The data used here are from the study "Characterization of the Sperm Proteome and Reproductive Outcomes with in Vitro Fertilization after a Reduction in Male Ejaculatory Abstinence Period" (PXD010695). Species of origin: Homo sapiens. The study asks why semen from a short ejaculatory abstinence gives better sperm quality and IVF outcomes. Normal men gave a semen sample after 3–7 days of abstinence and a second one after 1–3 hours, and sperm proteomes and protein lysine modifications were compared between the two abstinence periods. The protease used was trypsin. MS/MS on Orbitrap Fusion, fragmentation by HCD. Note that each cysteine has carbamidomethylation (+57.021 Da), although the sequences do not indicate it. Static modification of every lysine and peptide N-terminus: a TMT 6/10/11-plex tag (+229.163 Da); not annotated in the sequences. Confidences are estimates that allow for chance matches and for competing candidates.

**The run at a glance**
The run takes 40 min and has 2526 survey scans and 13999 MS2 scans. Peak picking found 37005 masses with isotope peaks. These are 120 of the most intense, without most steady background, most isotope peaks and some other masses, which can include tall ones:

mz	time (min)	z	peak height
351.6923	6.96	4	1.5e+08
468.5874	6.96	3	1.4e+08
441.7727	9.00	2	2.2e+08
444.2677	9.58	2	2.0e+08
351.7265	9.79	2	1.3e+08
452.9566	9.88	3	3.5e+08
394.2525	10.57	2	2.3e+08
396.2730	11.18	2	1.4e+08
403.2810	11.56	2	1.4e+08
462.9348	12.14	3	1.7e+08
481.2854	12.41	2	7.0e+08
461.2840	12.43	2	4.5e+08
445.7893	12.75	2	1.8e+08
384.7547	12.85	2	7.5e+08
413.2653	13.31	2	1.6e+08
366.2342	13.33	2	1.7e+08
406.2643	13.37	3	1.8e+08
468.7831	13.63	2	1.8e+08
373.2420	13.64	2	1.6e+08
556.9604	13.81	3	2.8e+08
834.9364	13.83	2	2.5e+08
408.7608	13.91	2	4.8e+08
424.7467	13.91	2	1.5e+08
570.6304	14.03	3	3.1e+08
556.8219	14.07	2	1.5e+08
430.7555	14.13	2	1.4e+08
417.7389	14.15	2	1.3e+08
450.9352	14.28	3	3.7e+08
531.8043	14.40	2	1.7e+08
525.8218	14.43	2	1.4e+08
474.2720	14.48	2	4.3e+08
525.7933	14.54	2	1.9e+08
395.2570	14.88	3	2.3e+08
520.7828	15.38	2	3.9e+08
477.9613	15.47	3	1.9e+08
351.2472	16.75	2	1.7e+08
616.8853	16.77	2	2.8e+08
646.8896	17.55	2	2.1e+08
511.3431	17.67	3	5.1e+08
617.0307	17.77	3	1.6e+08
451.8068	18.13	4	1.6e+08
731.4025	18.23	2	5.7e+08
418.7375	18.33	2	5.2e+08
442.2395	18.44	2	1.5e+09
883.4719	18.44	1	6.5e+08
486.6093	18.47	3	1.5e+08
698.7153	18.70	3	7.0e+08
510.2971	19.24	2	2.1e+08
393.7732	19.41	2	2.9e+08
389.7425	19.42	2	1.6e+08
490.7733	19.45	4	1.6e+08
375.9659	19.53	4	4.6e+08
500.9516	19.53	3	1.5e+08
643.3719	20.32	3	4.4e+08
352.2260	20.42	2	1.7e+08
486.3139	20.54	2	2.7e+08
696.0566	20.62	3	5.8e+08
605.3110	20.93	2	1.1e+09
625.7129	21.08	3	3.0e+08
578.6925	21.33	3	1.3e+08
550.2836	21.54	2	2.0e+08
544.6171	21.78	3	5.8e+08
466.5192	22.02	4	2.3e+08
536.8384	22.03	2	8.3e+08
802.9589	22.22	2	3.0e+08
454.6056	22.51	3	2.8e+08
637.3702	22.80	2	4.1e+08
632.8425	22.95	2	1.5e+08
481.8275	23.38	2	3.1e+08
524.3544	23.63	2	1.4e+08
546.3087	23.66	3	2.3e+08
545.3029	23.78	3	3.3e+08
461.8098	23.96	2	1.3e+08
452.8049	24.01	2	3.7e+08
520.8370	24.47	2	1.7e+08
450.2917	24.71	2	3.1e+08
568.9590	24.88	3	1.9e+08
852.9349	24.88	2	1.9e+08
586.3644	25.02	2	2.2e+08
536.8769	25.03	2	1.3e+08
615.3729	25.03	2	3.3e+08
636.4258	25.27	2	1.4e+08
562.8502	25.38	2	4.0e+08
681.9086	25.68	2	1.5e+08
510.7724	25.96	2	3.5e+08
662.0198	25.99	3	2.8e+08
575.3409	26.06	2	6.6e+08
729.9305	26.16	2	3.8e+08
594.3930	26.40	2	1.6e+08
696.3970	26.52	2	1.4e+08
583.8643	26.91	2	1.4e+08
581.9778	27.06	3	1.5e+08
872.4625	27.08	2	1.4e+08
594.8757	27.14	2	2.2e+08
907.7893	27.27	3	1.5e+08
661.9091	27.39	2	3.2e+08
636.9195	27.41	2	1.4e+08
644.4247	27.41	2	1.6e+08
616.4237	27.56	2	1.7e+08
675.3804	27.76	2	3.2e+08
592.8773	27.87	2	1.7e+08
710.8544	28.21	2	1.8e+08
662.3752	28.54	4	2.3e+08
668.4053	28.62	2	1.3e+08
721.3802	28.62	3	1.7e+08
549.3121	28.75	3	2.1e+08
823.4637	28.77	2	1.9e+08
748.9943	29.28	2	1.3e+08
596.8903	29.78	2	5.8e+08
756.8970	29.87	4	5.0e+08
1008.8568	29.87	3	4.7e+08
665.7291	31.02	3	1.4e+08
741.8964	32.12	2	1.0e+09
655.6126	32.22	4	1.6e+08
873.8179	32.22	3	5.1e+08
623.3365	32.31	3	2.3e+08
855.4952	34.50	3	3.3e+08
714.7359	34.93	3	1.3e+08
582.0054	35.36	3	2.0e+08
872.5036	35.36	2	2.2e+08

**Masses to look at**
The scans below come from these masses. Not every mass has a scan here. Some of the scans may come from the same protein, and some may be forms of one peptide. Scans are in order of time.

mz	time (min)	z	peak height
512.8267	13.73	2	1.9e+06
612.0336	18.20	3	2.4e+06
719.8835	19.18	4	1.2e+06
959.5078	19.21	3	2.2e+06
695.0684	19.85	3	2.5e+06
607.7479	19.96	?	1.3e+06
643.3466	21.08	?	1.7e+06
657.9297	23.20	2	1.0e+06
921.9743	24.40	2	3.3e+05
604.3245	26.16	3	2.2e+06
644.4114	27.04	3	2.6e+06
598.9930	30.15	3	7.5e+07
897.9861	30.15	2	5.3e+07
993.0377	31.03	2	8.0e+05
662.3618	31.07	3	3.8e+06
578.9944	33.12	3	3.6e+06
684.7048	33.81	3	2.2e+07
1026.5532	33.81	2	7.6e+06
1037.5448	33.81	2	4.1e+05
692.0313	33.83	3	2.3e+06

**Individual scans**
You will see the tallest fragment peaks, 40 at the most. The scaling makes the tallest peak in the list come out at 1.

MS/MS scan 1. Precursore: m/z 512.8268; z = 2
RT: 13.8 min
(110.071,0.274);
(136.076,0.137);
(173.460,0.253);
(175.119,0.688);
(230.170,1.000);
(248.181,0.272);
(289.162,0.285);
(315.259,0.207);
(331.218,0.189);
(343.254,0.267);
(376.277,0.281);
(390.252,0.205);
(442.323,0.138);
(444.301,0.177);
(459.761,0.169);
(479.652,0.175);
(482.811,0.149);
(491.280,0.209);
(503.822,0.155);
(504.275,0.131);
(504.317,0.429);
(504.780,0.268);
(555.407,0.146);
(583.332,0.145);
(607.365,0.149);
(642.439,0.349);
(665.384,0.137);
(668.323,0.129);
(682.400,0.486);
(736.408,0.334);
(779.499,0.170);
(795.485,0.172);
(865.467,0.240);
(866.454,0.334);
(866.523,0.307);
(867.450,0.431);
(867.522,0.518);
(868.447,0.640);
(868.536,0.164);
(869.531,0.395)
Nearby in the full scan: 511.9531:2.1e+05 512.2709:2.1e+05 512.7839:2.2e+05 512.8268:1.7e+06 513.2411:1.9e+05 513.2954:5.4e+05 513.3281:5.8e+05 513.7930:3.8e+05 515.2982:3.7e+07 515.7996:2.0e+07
Fragment matches:
whole tag	230.170
y1+	175.119
y6+	682.400
prec-NH3++	504.317
b4+	642.439
imm H	110.071
b1+	343.254
a1+	315.259
b5++	390.252
b5+	779.499
prec-H2O++	503.822
b3+	555.407
y5+	583.332
b2+	442.323
Rank 1: IVISHAR (98%)
From: von Willebrand factor A domain-containing protein 1 (VWA1, Q6PCB0)

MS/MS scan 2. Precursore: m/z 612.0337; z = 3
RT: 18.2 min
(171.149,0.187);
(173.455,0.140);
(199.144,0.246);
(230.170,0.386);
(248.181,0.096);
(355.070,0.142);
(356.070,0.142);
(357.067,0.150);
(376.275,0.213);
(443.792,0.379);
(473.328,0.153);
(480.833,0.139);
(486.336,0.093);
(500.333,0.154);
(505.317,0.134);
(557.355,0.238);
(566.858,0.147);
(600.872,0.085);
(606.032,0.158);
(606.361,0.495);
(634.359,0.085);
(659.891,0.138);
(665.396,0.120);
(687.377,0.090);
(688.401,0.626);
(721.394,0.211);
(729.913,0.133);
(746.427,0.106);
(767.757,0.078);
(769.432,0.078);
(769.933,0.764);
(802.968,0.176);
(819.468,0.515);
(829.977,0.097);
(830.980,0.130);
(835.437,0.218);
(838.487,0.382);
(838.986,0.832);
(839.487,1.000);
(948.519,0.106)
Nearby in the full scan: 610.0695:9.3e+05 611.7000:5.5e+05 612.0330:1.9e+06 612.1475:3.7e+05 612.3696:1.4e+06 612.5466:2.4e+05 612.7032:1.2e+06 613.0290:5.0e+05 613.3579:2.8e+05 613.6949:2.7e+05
Fragment matches:
prec-NH3+++	606.361
whole tag	230.170
b4++	443.792
b6++	557.355
y5+	835.437
y1+	376.275
y4+	721.394
prec-H2O+++	606.032
b5++	500.333
y2+	505.317
b9++	729.913
b8++	665.396
y6+	948.519
y9++	746.427
b7++	600.872
y3+	634.359
Rank 1: LKGEINSEEK (99%)
From: Coiled-coil domain-containing protein 39 (CCDC39, Q9UFE4)

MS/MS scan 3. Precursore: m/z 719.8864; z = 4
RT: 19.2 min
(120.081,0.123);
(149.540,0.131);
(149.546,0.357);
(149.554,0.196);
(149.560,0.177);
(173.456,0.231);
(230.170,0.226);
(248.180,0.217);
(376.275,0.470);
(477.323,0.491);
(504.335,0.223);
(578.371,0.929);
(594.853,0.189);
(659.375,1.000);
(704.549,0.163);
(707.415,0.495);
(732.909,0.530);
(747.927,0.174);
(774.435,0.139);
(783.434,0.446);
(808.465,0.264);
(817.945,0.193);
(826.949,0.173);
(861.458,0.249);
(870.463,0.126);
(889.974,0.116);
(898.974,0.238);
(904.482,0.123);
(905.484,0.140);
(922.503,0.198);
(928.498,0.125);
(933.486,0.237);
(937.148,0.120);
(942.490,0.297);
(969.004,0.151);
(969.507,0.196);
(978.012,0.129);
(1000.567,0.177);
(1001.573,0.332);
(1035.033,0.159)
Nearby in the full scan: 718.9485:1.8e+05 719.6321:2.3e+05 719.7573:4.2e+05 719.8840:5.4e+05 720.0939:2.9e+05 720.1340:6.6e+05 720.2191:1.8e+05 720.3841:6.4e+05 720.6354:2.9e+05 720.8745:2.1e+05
Fragment matches:
b8++	659.375
y3+	578.371
b9++	732.909
y4+	707.415
y2+	477.323
y1+	376.275
b10++	783.434
b5-NH3+	1001.573
b14++	942.490
y5+	808.465
b12-H2O++	861.458
b13++	898.974
b14-H2O++	933.486
whole tag	230.170
y6+	922.503
b15-H2O++ iso1	969.507
b11-H2O++	817.945
b7++	594.853
b11++	826.949
b16++	1035.033
b15-H2O++	969.004
y6-NH3+	905.484
b15++	978.012
b12++	870.463
imm F	120.081
b13-H2O++	889.974
Rank 1: TKSENGLEFTSSGSANTETTK (98%)
From: Non-selective voltage-gated ion channel VDAC1 (VDAC1, P21796)

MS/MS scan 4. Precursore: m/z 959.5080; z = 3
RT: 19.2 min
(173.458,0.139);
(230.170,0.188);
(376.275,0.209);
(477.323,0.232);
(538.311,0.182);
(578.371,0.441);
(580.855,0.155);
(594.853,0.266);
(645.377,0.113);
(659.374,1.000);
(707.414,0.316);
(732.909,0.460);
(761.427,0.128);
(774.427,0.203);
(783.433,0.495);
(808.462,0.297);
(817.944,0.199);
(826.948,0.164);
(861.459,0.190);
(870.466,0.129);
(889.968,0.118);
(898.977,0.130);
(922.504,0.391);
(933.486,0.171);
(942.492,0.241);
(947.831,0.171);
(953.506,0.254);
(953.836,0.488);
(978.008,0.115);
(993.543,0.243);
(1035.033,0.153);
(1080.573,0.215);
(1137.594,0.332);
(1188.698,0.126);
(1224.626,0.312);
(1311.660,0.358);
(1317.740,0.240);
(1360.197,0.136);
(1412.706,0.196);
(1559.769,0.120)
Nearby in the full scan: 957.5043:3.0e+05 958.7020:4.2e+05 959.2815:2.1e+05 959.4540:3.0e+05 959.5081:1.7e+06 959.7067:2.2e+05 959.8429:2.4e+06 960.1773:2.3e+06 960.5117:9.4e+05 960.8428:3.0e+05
The same neutral mass as scan 3, in a different charge state and at about the same time. Recurring here: that scan's b15++, b16++, y1+, y2+, y3+, y4+, y5+ and y6+.
Fragment matches:
b8++	659.374
b10++	783.433
prec-NH3+++	953.836
b9++	732.909
y3+	578.371
y6+	922.504
y11+	1311.660
y9+	1137.594
y4+	707.414
y10+	1224.626
y5+	808.462
b7++	594.853
prec-H2O+++	953.506
y7+	993.543
b14++	942.492
b8+	1317.740
y2+	477.323
y8+	1080.573
y1+	376.275
b10-H2O++	774.427
b11-H2O++	817.944
y12+	1412.706
b12-H2O++	861.459
whole tag	230.170
b6++	538.311
b14-H2O++	933.486
b11++	826.948
b16++	1035.033
b13++	898.977
b12++	870.466
b7+	1188.698
y13+	1559.769
b13-H2O++	889.968
b15++	978.008
Rank 1: TKSENGLEFTSSGSANTETTK (98%)
From: Non-selective voltage-gated ion channel VDAC1 (VDAC1, P21796)

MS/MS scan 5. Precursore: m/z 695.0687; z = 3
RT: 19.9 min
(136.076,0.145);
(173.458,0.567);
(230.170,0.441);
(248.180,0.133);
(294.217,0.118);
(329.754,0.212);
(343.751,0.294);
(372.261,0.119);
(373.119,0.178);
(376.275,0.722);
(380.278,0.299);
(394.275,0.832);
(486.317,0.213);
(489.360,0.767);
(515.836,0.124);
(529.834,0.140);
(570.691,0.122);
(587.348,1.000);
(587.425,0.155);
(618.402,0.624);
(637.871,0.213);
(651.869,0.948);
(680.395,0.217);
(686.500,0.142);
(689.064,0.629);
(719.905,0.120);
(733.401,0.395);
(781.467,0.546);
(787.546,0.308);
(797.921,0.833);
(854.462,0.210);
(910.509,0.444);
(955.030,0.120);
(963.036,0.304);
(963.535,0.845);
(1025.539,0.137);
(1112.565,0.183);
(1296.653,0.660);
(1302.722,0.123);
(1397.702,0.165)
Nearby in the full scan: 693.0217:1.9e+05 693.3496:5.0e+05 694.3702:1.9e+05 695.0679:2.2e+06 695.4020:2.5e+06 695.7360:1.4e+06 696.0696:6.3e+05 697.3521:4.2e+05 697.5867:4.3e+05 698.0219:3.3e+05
Fragment matches:
b7++	587.348
b8++	651.869
b10++	797.921
b3++	394.275
y2+	489.360
y1+	376.275
y9+	1296.653
prec-H2O+++	689.064
y3+	618.402
y4+	781.467
y5+	910.509
whole tag	230.170
b9++	733.401
b3+	787.546
b2++	343.751
b5++	486.317
b11++	854.462
y7+	1112.565
y10+	1397.702
b1+	587.425
imm Y	136.076
b2+	686.500
b6++	529.834
y6+	1025.539
b8+	1302.722
b1++	294.217
Rank 1: KVTPSSDEYELK (99%)
From: Coiled-coil domain-containing protein 39 (CCDC39, Q9UFE4)

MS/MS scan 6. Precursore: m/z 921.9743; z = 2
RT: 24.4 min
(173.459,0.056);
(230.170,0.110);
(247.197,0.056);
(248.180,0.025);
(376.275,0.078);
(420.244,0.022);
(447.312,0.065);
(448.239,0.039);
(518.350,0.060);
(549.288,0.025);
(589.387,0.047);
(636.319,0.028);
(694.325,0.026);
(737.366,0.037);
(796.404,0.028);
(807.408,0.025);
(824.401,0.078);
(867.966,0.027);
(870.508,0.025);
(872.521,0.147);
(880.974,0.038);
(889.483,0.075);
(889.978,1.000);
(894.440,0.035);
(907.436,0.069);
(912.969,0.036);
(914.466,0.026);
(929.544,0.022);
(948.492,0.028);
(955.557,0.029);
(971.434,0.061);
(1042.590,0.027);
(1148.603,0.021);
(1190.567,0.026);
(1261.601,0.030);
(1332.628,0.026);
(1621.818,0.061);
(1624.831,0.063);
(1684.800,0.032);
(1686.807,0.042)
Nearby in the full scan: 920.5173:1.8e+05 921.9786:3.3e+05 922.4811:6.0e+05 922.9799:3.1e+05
Fragment matches:
prec-CH4SO++	889.978
y6+	872.521
whole tag	230.170
b5+	824.401
y1+	376.275
b6-CH4SO+	907.436
y2+	447.312
b6+	971.434
y3+	518.350
y4+	589.387
b1+	448.239
b4+	737.366
prec-H2O++	912.969
b9-CH4SO+	1261.601
y7-CH4SO+	955.557
a5+	796.404
b3+	636.319
y8-CH4SO+	1042.590
b8-CH4SO+	1190.567
b2+	549.288
a1+	420.244
Rank 1: W[Dioxidation]TSTSM[Oxidation]PWAAAK (90%)
From: Isoaspartyl peptidase/L-asparaginase (ASRGL1, Q7L266)

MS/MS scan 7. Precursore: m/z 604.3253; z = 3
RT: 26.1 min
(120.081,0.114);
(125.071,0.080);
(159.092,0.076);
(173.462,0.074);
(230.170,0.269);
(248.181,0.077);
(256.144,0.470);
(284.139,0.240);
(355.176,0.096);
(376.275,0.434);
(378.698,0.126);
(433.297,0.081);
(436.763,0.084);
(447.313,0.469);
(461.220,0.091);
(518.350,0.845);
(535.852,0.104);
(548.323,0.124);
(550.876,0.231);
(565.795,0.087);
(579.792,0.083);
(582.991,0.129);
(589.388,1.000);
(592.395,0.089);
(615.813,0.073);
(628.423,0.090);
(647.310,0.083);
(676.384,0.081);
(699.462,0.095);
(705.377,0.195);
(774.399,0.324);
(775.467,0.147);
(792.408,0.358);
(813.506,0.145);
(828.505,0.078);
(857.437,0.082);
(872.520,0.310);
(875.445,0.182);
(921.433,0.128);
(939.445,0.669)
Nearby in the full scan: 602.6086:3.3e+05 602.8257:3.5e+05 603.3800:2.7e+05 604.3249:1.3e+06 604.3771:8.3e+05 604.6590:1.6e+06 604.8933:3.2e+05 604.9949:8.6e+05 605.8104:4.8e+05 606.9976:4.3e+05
Against scan 6, this peptide measures about 31.98 Da lighter. Recurring here: scan 6's y1+, y2+, y3+, y4+ and y6+. Shifted by that mass: scan 6's b4+ to 705.377, b5+ to 792.408, b6+ to 939.445.
Fragment matches:
y4+	589.388
y3+	518.350
b6+	939.445
int. PW-CO	256.144
y2+	447.313
y1+	376.275
b5+	792.408
b5-H2O+	774.399
y6+	872.520
whole tag	230.170
int. PW	284.139
b4+	705.377
b6-CH4SO+	875.445
y5+	775.467
prec-CH4SO+++	582.991
b6-H2O+	921.433
int. PWA	355.176
y6++	436.763
imm W	159.092
Rank 1: WTSTSM[Oxidation]PWAAAK (99%)
From: Isoaspartyl peptidase/L-asparaginase (ASRGL1, Q7L266)

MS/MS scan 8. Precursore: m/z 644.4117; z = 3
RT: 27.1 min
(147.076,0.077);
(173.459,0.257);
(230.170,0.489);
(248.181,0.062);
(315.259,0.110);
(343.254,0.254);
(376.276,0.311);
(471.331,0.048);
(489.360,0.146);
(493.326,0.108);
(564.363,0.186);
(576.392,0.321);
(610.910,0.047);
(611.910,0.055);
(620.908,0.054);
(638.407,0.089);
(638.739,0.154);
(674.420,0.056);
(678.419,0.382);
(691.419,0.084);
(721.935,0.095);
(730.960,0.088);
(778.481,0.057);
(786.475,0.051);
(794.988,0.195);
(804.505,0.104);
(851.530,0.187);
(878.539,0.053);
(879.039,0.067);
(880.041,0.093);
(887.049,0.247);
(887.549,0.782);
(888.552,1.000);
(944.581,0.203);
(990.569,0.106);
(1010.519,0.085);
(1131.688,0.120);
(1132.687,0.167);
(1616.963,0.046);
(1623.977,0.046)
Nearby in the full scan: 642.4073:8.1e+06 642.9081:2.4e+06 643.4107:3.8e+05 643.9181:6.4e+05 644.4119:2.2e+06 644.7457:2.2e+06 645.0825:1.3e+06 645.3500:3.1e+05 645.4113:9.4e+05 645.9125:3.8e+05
Fragment matches:
whole tag	230.170
b8++	678.419
y3+	576.392
y1+	376.276
b1+	343.254
y10++	794.988
b6++	564.363
prec-NH3+++	638.739
y2+	489.360
a1+	315.259
y7+	990.569
y5+	804.505
b9++	721.935
prec-H2O+++	638.407
y9++	730.960
y4+	691.419
b10++	778.481
y8++	674.420
b7++	620.908
y10-NH3++	786.475
b4++	471.331
Rank 1: IQLKGELDSLK (99%)
From: Coiled-coil domain-containing protein 39 (CCDC39, Q9UFE4)

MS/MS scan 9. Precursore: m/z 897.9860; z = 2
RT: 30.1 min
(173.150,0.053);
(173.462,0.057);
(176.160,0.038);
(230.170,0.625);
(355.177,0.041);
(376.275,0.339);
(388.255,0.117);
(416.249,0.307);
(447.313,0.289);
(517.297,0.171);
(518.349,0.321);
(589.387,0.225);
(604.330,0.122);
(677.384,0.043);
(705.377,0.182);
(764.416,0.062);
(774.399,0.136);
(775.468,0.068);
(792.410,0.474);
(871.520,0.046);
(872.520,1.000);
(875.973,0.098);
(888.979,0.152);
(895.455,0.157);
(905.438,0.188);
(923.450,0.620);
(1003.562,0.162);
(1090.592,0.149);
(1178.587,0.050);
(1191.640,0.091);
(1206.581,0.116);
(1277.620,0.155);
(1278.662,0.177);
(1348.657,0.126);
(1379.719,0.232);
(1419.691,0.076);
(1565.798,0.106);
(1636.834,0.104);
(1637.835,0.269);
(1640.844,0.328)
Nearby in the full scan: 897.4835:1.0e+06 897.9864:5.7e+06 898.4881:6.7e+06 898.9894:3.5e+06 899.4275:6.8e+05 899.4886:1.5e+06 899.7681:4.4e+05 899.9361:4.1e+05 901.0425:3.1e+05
Against scan 7, this peptide measures about 16.00 Da lighter. Recurring here: that scan's b4+, b5+, y1+, y2+, y3+, y4+, y5+ and y6+. Moved by the same mass: that scan's b6+ to 923.450.
Fragment matches:
y6+	872.520
whole tag	230.170
b6+	923.450
b5+	792.410
y1+	376.275
y3+	518.349
b1+	416.249
y2+	447.313
y11+	1379.719
y4+	589.387
b6-H2O+	905.438
b4+	705.377
y10+	1278.662
b2+	517.297
y7+	1003.562
a6+	895.455
b9+	1277.620
prec-H2O++	888.979
y8+	1090.592
b5-H2O+	774.399
b10+	1348.657
b3+	604.330
a1+	388.255
b8+	1206.581
y9+	1191.640
b11+	1419.691
y5+	775.468
a5+	764.416
a8+	1178.587
a4+	677.384
int. PWA	355.177
Rank 1: WTSTSMPWAAAK (99%)
From: Isoaspartyl peptidase/L-asparaginase (ASRGL1, Q7L266)

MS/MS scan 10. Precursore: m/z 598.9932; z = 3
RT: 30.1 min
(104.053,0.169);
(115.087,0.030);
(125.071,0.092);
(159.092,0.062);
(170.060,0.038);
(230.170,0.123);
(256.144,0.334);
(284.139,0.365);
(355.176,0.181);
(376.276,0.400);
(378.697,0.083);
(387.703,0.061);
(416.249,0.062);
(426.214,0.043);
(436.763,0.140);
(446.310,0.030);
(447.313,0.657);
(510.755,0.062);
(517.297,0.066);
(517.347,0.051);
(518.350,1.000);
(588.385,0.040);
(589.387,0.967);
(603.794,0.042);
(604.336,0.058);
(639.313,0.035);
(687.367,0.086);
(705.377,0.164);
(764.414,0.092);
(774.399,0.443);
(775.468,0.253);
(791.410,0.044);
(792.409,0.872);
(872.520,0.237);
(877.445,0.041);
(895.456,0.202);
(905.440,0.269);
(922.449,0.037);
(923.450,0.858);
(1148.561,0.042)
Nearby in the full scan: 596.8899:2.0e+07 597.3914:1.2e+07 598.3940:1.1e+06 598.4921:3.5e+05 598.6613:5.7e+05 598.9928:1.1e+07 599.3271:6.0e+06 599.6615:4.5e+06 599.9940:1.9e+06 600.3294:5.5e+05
Same neutral mass as scan 9, at another charge and at about the same time. Shared peaks include scan 9's b5+, b6+, y1+, y2+, y3+, y4+, y5+ and y6+.
Fragment matches:
y3+	518.350
y4+	589.387
b5+	792.409
b6+	923.450
y2+	447.313
b5-H2O+	774.399
y1+	376.276
int. PW	284.139
int. PW-CO	256.144
b6-H2O+	905.440
y5+	775.468
y6+	872.520
a6+	895.456
int. PWA	355.176
imm M	104.053
b4+	705.377
y6++	436.763
whole tag	230.170
a5+	764.414
b4-H2O+	687.367
b2+	517.297
b1+	416.249
imm W	159.092
int. PWAA	426.214
Rank 1: WTSTSMPWAAAK (99%)
From: Isoaspartyl peptidase/L-asparaginase (ASRGL1, Q7L266)

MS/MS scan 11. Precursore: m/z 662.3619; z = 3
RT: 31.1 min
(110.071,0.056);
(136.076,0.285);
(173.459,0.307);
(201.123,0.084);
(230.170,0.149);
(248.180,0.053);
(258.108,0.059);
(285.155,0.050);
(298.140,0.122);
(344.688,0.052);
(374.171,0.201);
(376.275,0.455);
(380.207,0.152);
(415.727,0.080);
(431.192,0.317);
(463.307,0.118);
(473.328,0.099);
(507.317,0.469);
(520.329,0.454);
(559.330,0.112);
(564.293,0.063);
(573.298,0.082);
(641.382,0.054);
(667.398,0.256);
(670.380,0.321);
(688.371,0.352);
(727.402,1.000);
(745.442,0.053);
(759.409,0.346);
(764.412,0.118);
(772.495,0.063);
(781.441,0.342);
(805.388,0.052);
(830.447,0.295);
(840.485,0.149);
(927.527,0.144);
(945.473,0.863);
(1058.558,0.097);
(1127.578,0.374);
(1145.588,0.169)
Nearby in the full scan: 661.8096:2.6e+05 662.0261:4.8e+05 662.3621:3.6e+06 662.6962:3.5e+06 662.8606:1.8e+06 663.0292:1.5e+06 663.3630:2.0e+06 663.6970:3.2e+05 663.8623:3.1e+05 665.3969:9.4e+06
Fragment matches:
y4+	727.402
b7+	945.473
y2+	507.317
y1+	376.275
b9-H2O+	1127.578
b4+	688.371
b5+	759.409
y3+	670.380
b6+	830.447
imm Y	136.076
b9+	1145.588
y5+	840.485
whole tag	230.170
b3+	559.330
b8+	1058.558
int. LS	201.123
int. AAD	258.108
Rank 1: TVEEAADLSLGYMK (99%)
From: Isoaspartyl peptidase/L-asparaginase (ASRGL1, Q7L266)

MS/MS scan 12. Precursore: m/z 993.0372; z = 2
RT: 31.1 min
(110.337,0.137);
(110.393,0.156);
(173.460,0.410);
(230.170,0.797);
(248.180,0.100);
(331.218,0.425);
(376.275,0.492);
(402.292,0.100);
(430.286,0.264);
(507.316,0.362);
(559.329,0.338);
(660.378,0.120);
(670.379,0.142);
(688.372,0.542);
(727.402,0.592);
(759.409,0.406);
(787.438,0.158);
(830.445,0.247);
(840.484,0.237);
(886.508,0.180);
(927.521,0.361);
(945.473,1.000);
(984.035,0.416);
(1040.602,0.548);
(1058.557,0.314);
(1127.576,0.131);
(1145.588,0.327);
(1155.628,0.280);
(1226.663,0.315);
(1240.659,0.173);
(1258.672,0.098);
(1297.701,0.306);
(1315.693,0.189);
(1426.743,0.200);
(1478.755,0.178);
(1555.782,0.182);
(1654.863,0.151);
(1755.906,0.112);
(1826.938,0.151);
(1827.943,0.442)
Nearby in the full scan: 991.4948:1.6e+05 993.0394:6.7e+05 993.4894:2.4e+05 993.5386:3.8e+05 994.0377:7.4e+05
Same neutral mass as scan 11, in a different charge state and at about the same time. Recurring here: scan 11's b7+, b8+, b9+, y1+, y2+, y3+, y4+ and y5+.
Fragment matches:
b7+	945.473
whole tag	230.170
y4+	727.402
y7+	1040.602
b4+	688.372
y1+	376.275
b1+	331.218
prec-H2O++	984.035
b5+	759.409
y2+	507.316
y6+	927.521
b3+	559.329
b9+	1145.588
y9+	1226.663
b8+	1058.557
y10+	1297.701
y8+	1155.628
b2+	430.286
b6+	830.445
y5+	840.484
y11+	1426.743
b11+	1315.693
y12+	1555.782
b12+	1478.755
b10-H2O+	1240.659
y13+	1654.863
y3+	670.379
b9-H2O+	1127.576
a4+	660.378
a2+	402.292
b10+	1258.672
Rank 1: TVEEAADLSLGYMK (99%)
From: Isoaspartyl peptidase/L-asparaginase (ASRGL1, Q7L266)

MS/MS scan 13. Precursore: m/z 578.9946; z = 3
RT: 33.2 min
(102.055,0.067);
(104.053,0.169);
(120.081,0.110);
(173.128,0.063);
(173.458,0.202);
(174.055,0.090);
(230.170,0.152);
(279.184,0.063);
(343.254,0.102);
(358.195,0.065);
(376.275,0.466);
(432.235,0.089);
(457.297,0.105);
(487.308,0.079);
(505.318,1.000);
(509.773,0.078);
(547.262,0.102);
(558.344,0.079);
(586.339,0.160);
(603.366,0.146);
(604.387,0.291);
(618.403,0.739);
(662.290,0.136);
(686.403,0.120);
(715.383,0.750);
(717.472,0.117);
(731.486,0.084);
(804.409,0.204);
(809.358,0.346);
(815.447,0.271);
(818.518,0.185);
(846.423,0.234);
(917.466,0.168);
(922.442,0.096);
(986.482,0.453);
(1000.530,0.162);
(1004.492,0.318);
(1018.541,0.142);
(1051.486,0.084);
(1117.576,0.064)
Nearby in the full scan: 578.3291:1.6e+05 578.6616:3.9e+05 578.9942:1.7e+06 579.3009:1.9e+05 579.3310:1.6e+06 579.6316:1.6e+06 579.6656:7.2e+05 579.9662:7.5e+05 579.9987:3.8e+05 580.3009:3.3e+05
Fragment matches:
y2+	505.318
b4+	715.383
y3+	618.403
y1+	376.275
b7-H2O+	986.482
b7+	1004.492
b5+	846.423
y5+	818.518
imm M	104.053
b6+	917.466
b3+	586.339
whole tag	230.170
b1+	343.254
y4+	731.486
y2-H2O+	487.308
a3+	558.344
imm E	102.055
b8+	1117.576
Rank 1: LENEMASILEK (98%)
From: Coiled-coil domain-containing protein 39 (CCDC39, Q9UFE4)
Another precursor seems to contribute: LNTQEIFDDWAR, charge 3, m/z 579.63; its peaks: y3+ 432.235, b2+ 457.297, y4+ 547.262, y5+ 662.290, b4+ 686.403, y6+ 809.358, b5+ 815.447, y7+ 922.442, y8+ 1051.486

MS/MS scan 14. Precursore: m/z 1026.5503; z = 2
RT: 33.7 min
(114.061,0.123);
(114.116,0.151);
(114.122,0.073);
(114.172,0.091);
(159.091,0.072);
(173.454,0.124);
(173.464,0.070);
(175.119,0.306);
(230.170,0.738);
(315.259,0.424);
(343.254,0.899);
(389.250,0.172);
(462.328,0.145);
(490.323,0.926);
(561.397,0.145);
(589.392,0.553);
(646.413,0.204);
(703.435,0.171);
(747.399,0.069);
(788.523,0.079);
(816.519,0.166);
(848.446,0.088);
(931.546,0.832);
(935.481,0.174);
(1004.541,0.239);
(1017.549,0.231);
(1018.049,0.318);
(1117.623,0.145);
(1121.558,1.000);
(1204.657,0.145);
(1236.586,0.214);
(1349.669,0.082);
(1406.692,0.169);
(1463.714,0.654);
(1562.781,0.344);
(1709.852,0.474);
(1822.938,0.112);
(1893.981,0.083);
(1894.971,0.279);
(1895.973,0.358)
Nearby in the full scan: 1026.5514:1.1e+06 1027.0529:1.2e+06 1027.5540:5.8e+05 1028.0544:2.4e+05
Fragment matches:
y9+	1121.558
b2+	490.323
b1+	343.254
b7+	931.546
whole tag	230.170
y13+	1463.714
b3+	589.392
y15+	1709.852
a1+	315.259
y14+	1562.781
prec-H2O++ iso1	1018.049
y1+	175.119
prec-H2O++	1017.549
y10+	1236.586
b4+	646.413
y8+	935.481
y3+	389.250
b5+	703.435
y12+	1406.692
b6+	816.519
a2+	462.328
b8+	1117.623
b9+	1204.657
a3+	561.397
y7+	848.446
y11+	1349.669
a6+	788.523
imm W	159.091
y6+	747.399
Rank 1: LFVGGLDWSTTQETLR (99%)
From: DAZ-associated protein 1 (DAZAP1, Q96EP5)

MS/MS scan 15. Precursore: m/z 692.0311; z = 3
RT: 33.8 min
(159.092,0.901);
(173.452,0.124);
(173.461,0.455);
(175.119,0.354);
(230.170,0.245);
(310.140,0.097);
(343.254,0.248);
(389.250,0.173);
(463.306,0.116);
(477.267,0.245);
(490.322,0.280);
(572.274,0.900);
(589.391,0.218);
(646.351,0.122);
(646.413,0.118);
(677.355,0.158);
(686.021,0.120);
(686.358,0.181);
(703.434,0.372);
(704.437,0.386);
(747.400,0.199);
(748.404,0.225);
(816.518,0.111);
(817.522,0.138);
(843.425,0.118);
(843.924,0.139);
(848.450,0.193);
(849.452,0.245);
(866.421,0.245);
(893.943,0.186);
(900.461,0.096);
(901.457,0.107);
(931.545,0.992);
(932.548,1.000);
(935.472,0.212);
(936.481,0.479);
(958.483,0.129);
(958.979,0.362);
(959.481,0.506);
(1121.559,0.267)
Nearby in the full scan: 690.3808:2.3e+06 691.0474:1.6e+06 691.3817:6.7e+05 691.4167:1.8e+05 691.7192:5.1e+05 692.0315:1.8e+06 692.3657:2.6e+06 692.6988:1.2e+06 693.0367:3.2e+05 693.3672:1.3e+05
Against scan 14, the neutral mass is about 21.99 Da heavier. Recurring here: that scan's b5+, b6+, y1+, y3+, y6+, y7+, y8+ and y9+.
Fragment matches:
imm W	159.092
b5+	703.434
y1+	175.119
b2+	490.322
y9+	1121.559
b1+	343.254
whole tag	230.170
y15++	866.421
b3+	589.391
y8+	935.472
y6+	747.400
y7+	848.450
prec-NH3+++	686.358
y3+	389.250
y5+	646.351
prec-H2O+++	686.021
b4+	646.413
b6+	816.518
Rank 1: LFVGGLDWSTTQETLR with a sodium ion in place of a proton (+21.982 Da) (unlocalised) (90%)
From: DAZ-associated protein 1 (DAZAP1, Q96EP5)

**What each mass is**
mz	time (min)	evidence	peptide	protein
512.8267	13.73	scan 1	IVISHAR	VWA1
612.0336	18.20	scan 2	LKGEINSEEK	CCDC39
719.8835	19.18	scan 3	TKSENGLEFTSSGSANTETTK	VDAC1
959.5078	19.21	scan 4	TKSENGLEFTSSGSANTETTK	VDAC1
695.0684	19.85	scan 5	KVTPSSDEYELK	CCDC39
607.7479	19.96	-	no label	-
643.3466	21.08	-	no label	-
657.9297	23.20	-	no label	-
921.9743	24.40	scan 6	W[Dioxidation]TSTSM[Oxidation]PWAAAK	ASRGL1
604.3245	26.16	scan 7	WTSTSM[Oxidation]PWAAAK	ASRGL1
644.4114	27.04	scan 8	IQLKGELDSLK	CCDC39
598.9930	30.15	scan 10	WTSTSMPWAAAK	ASRGL1
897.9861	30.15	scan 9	WTSTSMPWAAAK	ASRGL1
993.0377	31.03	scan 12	TVEEAADLSLGYMK	ASRGL1
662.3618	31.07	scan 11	TVEEAADLSLGYMK	ASRGL1
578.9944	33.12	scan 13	LENEMASILEK	CCDC39
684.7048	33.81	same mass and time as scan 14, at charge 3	LFVGGLDWSTTQETLR	DAZAP1
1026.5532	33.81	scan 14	LFVGGLDWSTTQETLR	DAZAP1
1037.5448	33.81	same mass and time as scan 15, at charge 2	LFVGGLDWSTTQETLR with a sodium ion in place of a proton (+21.982 Da) (unlocalised)	DAZAP1
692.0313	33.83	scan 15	LFVGGLDWSTTQETLR + a sodium ion in place of a proton (+21.982 Da) (site open)	DAZAP1

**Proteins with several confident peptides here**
- Scans 2, 5, 8 and 13: 4 peptides of Coiled-coil domain-containing protein 39 (CCDC39, Q9UFE4). These scans cover residues 104-114, 305-315, 468-477 and 715-726 of its 941 residues.
- Scans 6, 7, 9, 10, 11 and 12: 2 peptides of Isoaspartyl peptidase/L-asparaginase (ASRGL1, Q7L266). These scans cover residues 243-256 and 278-289 of its 308 residues.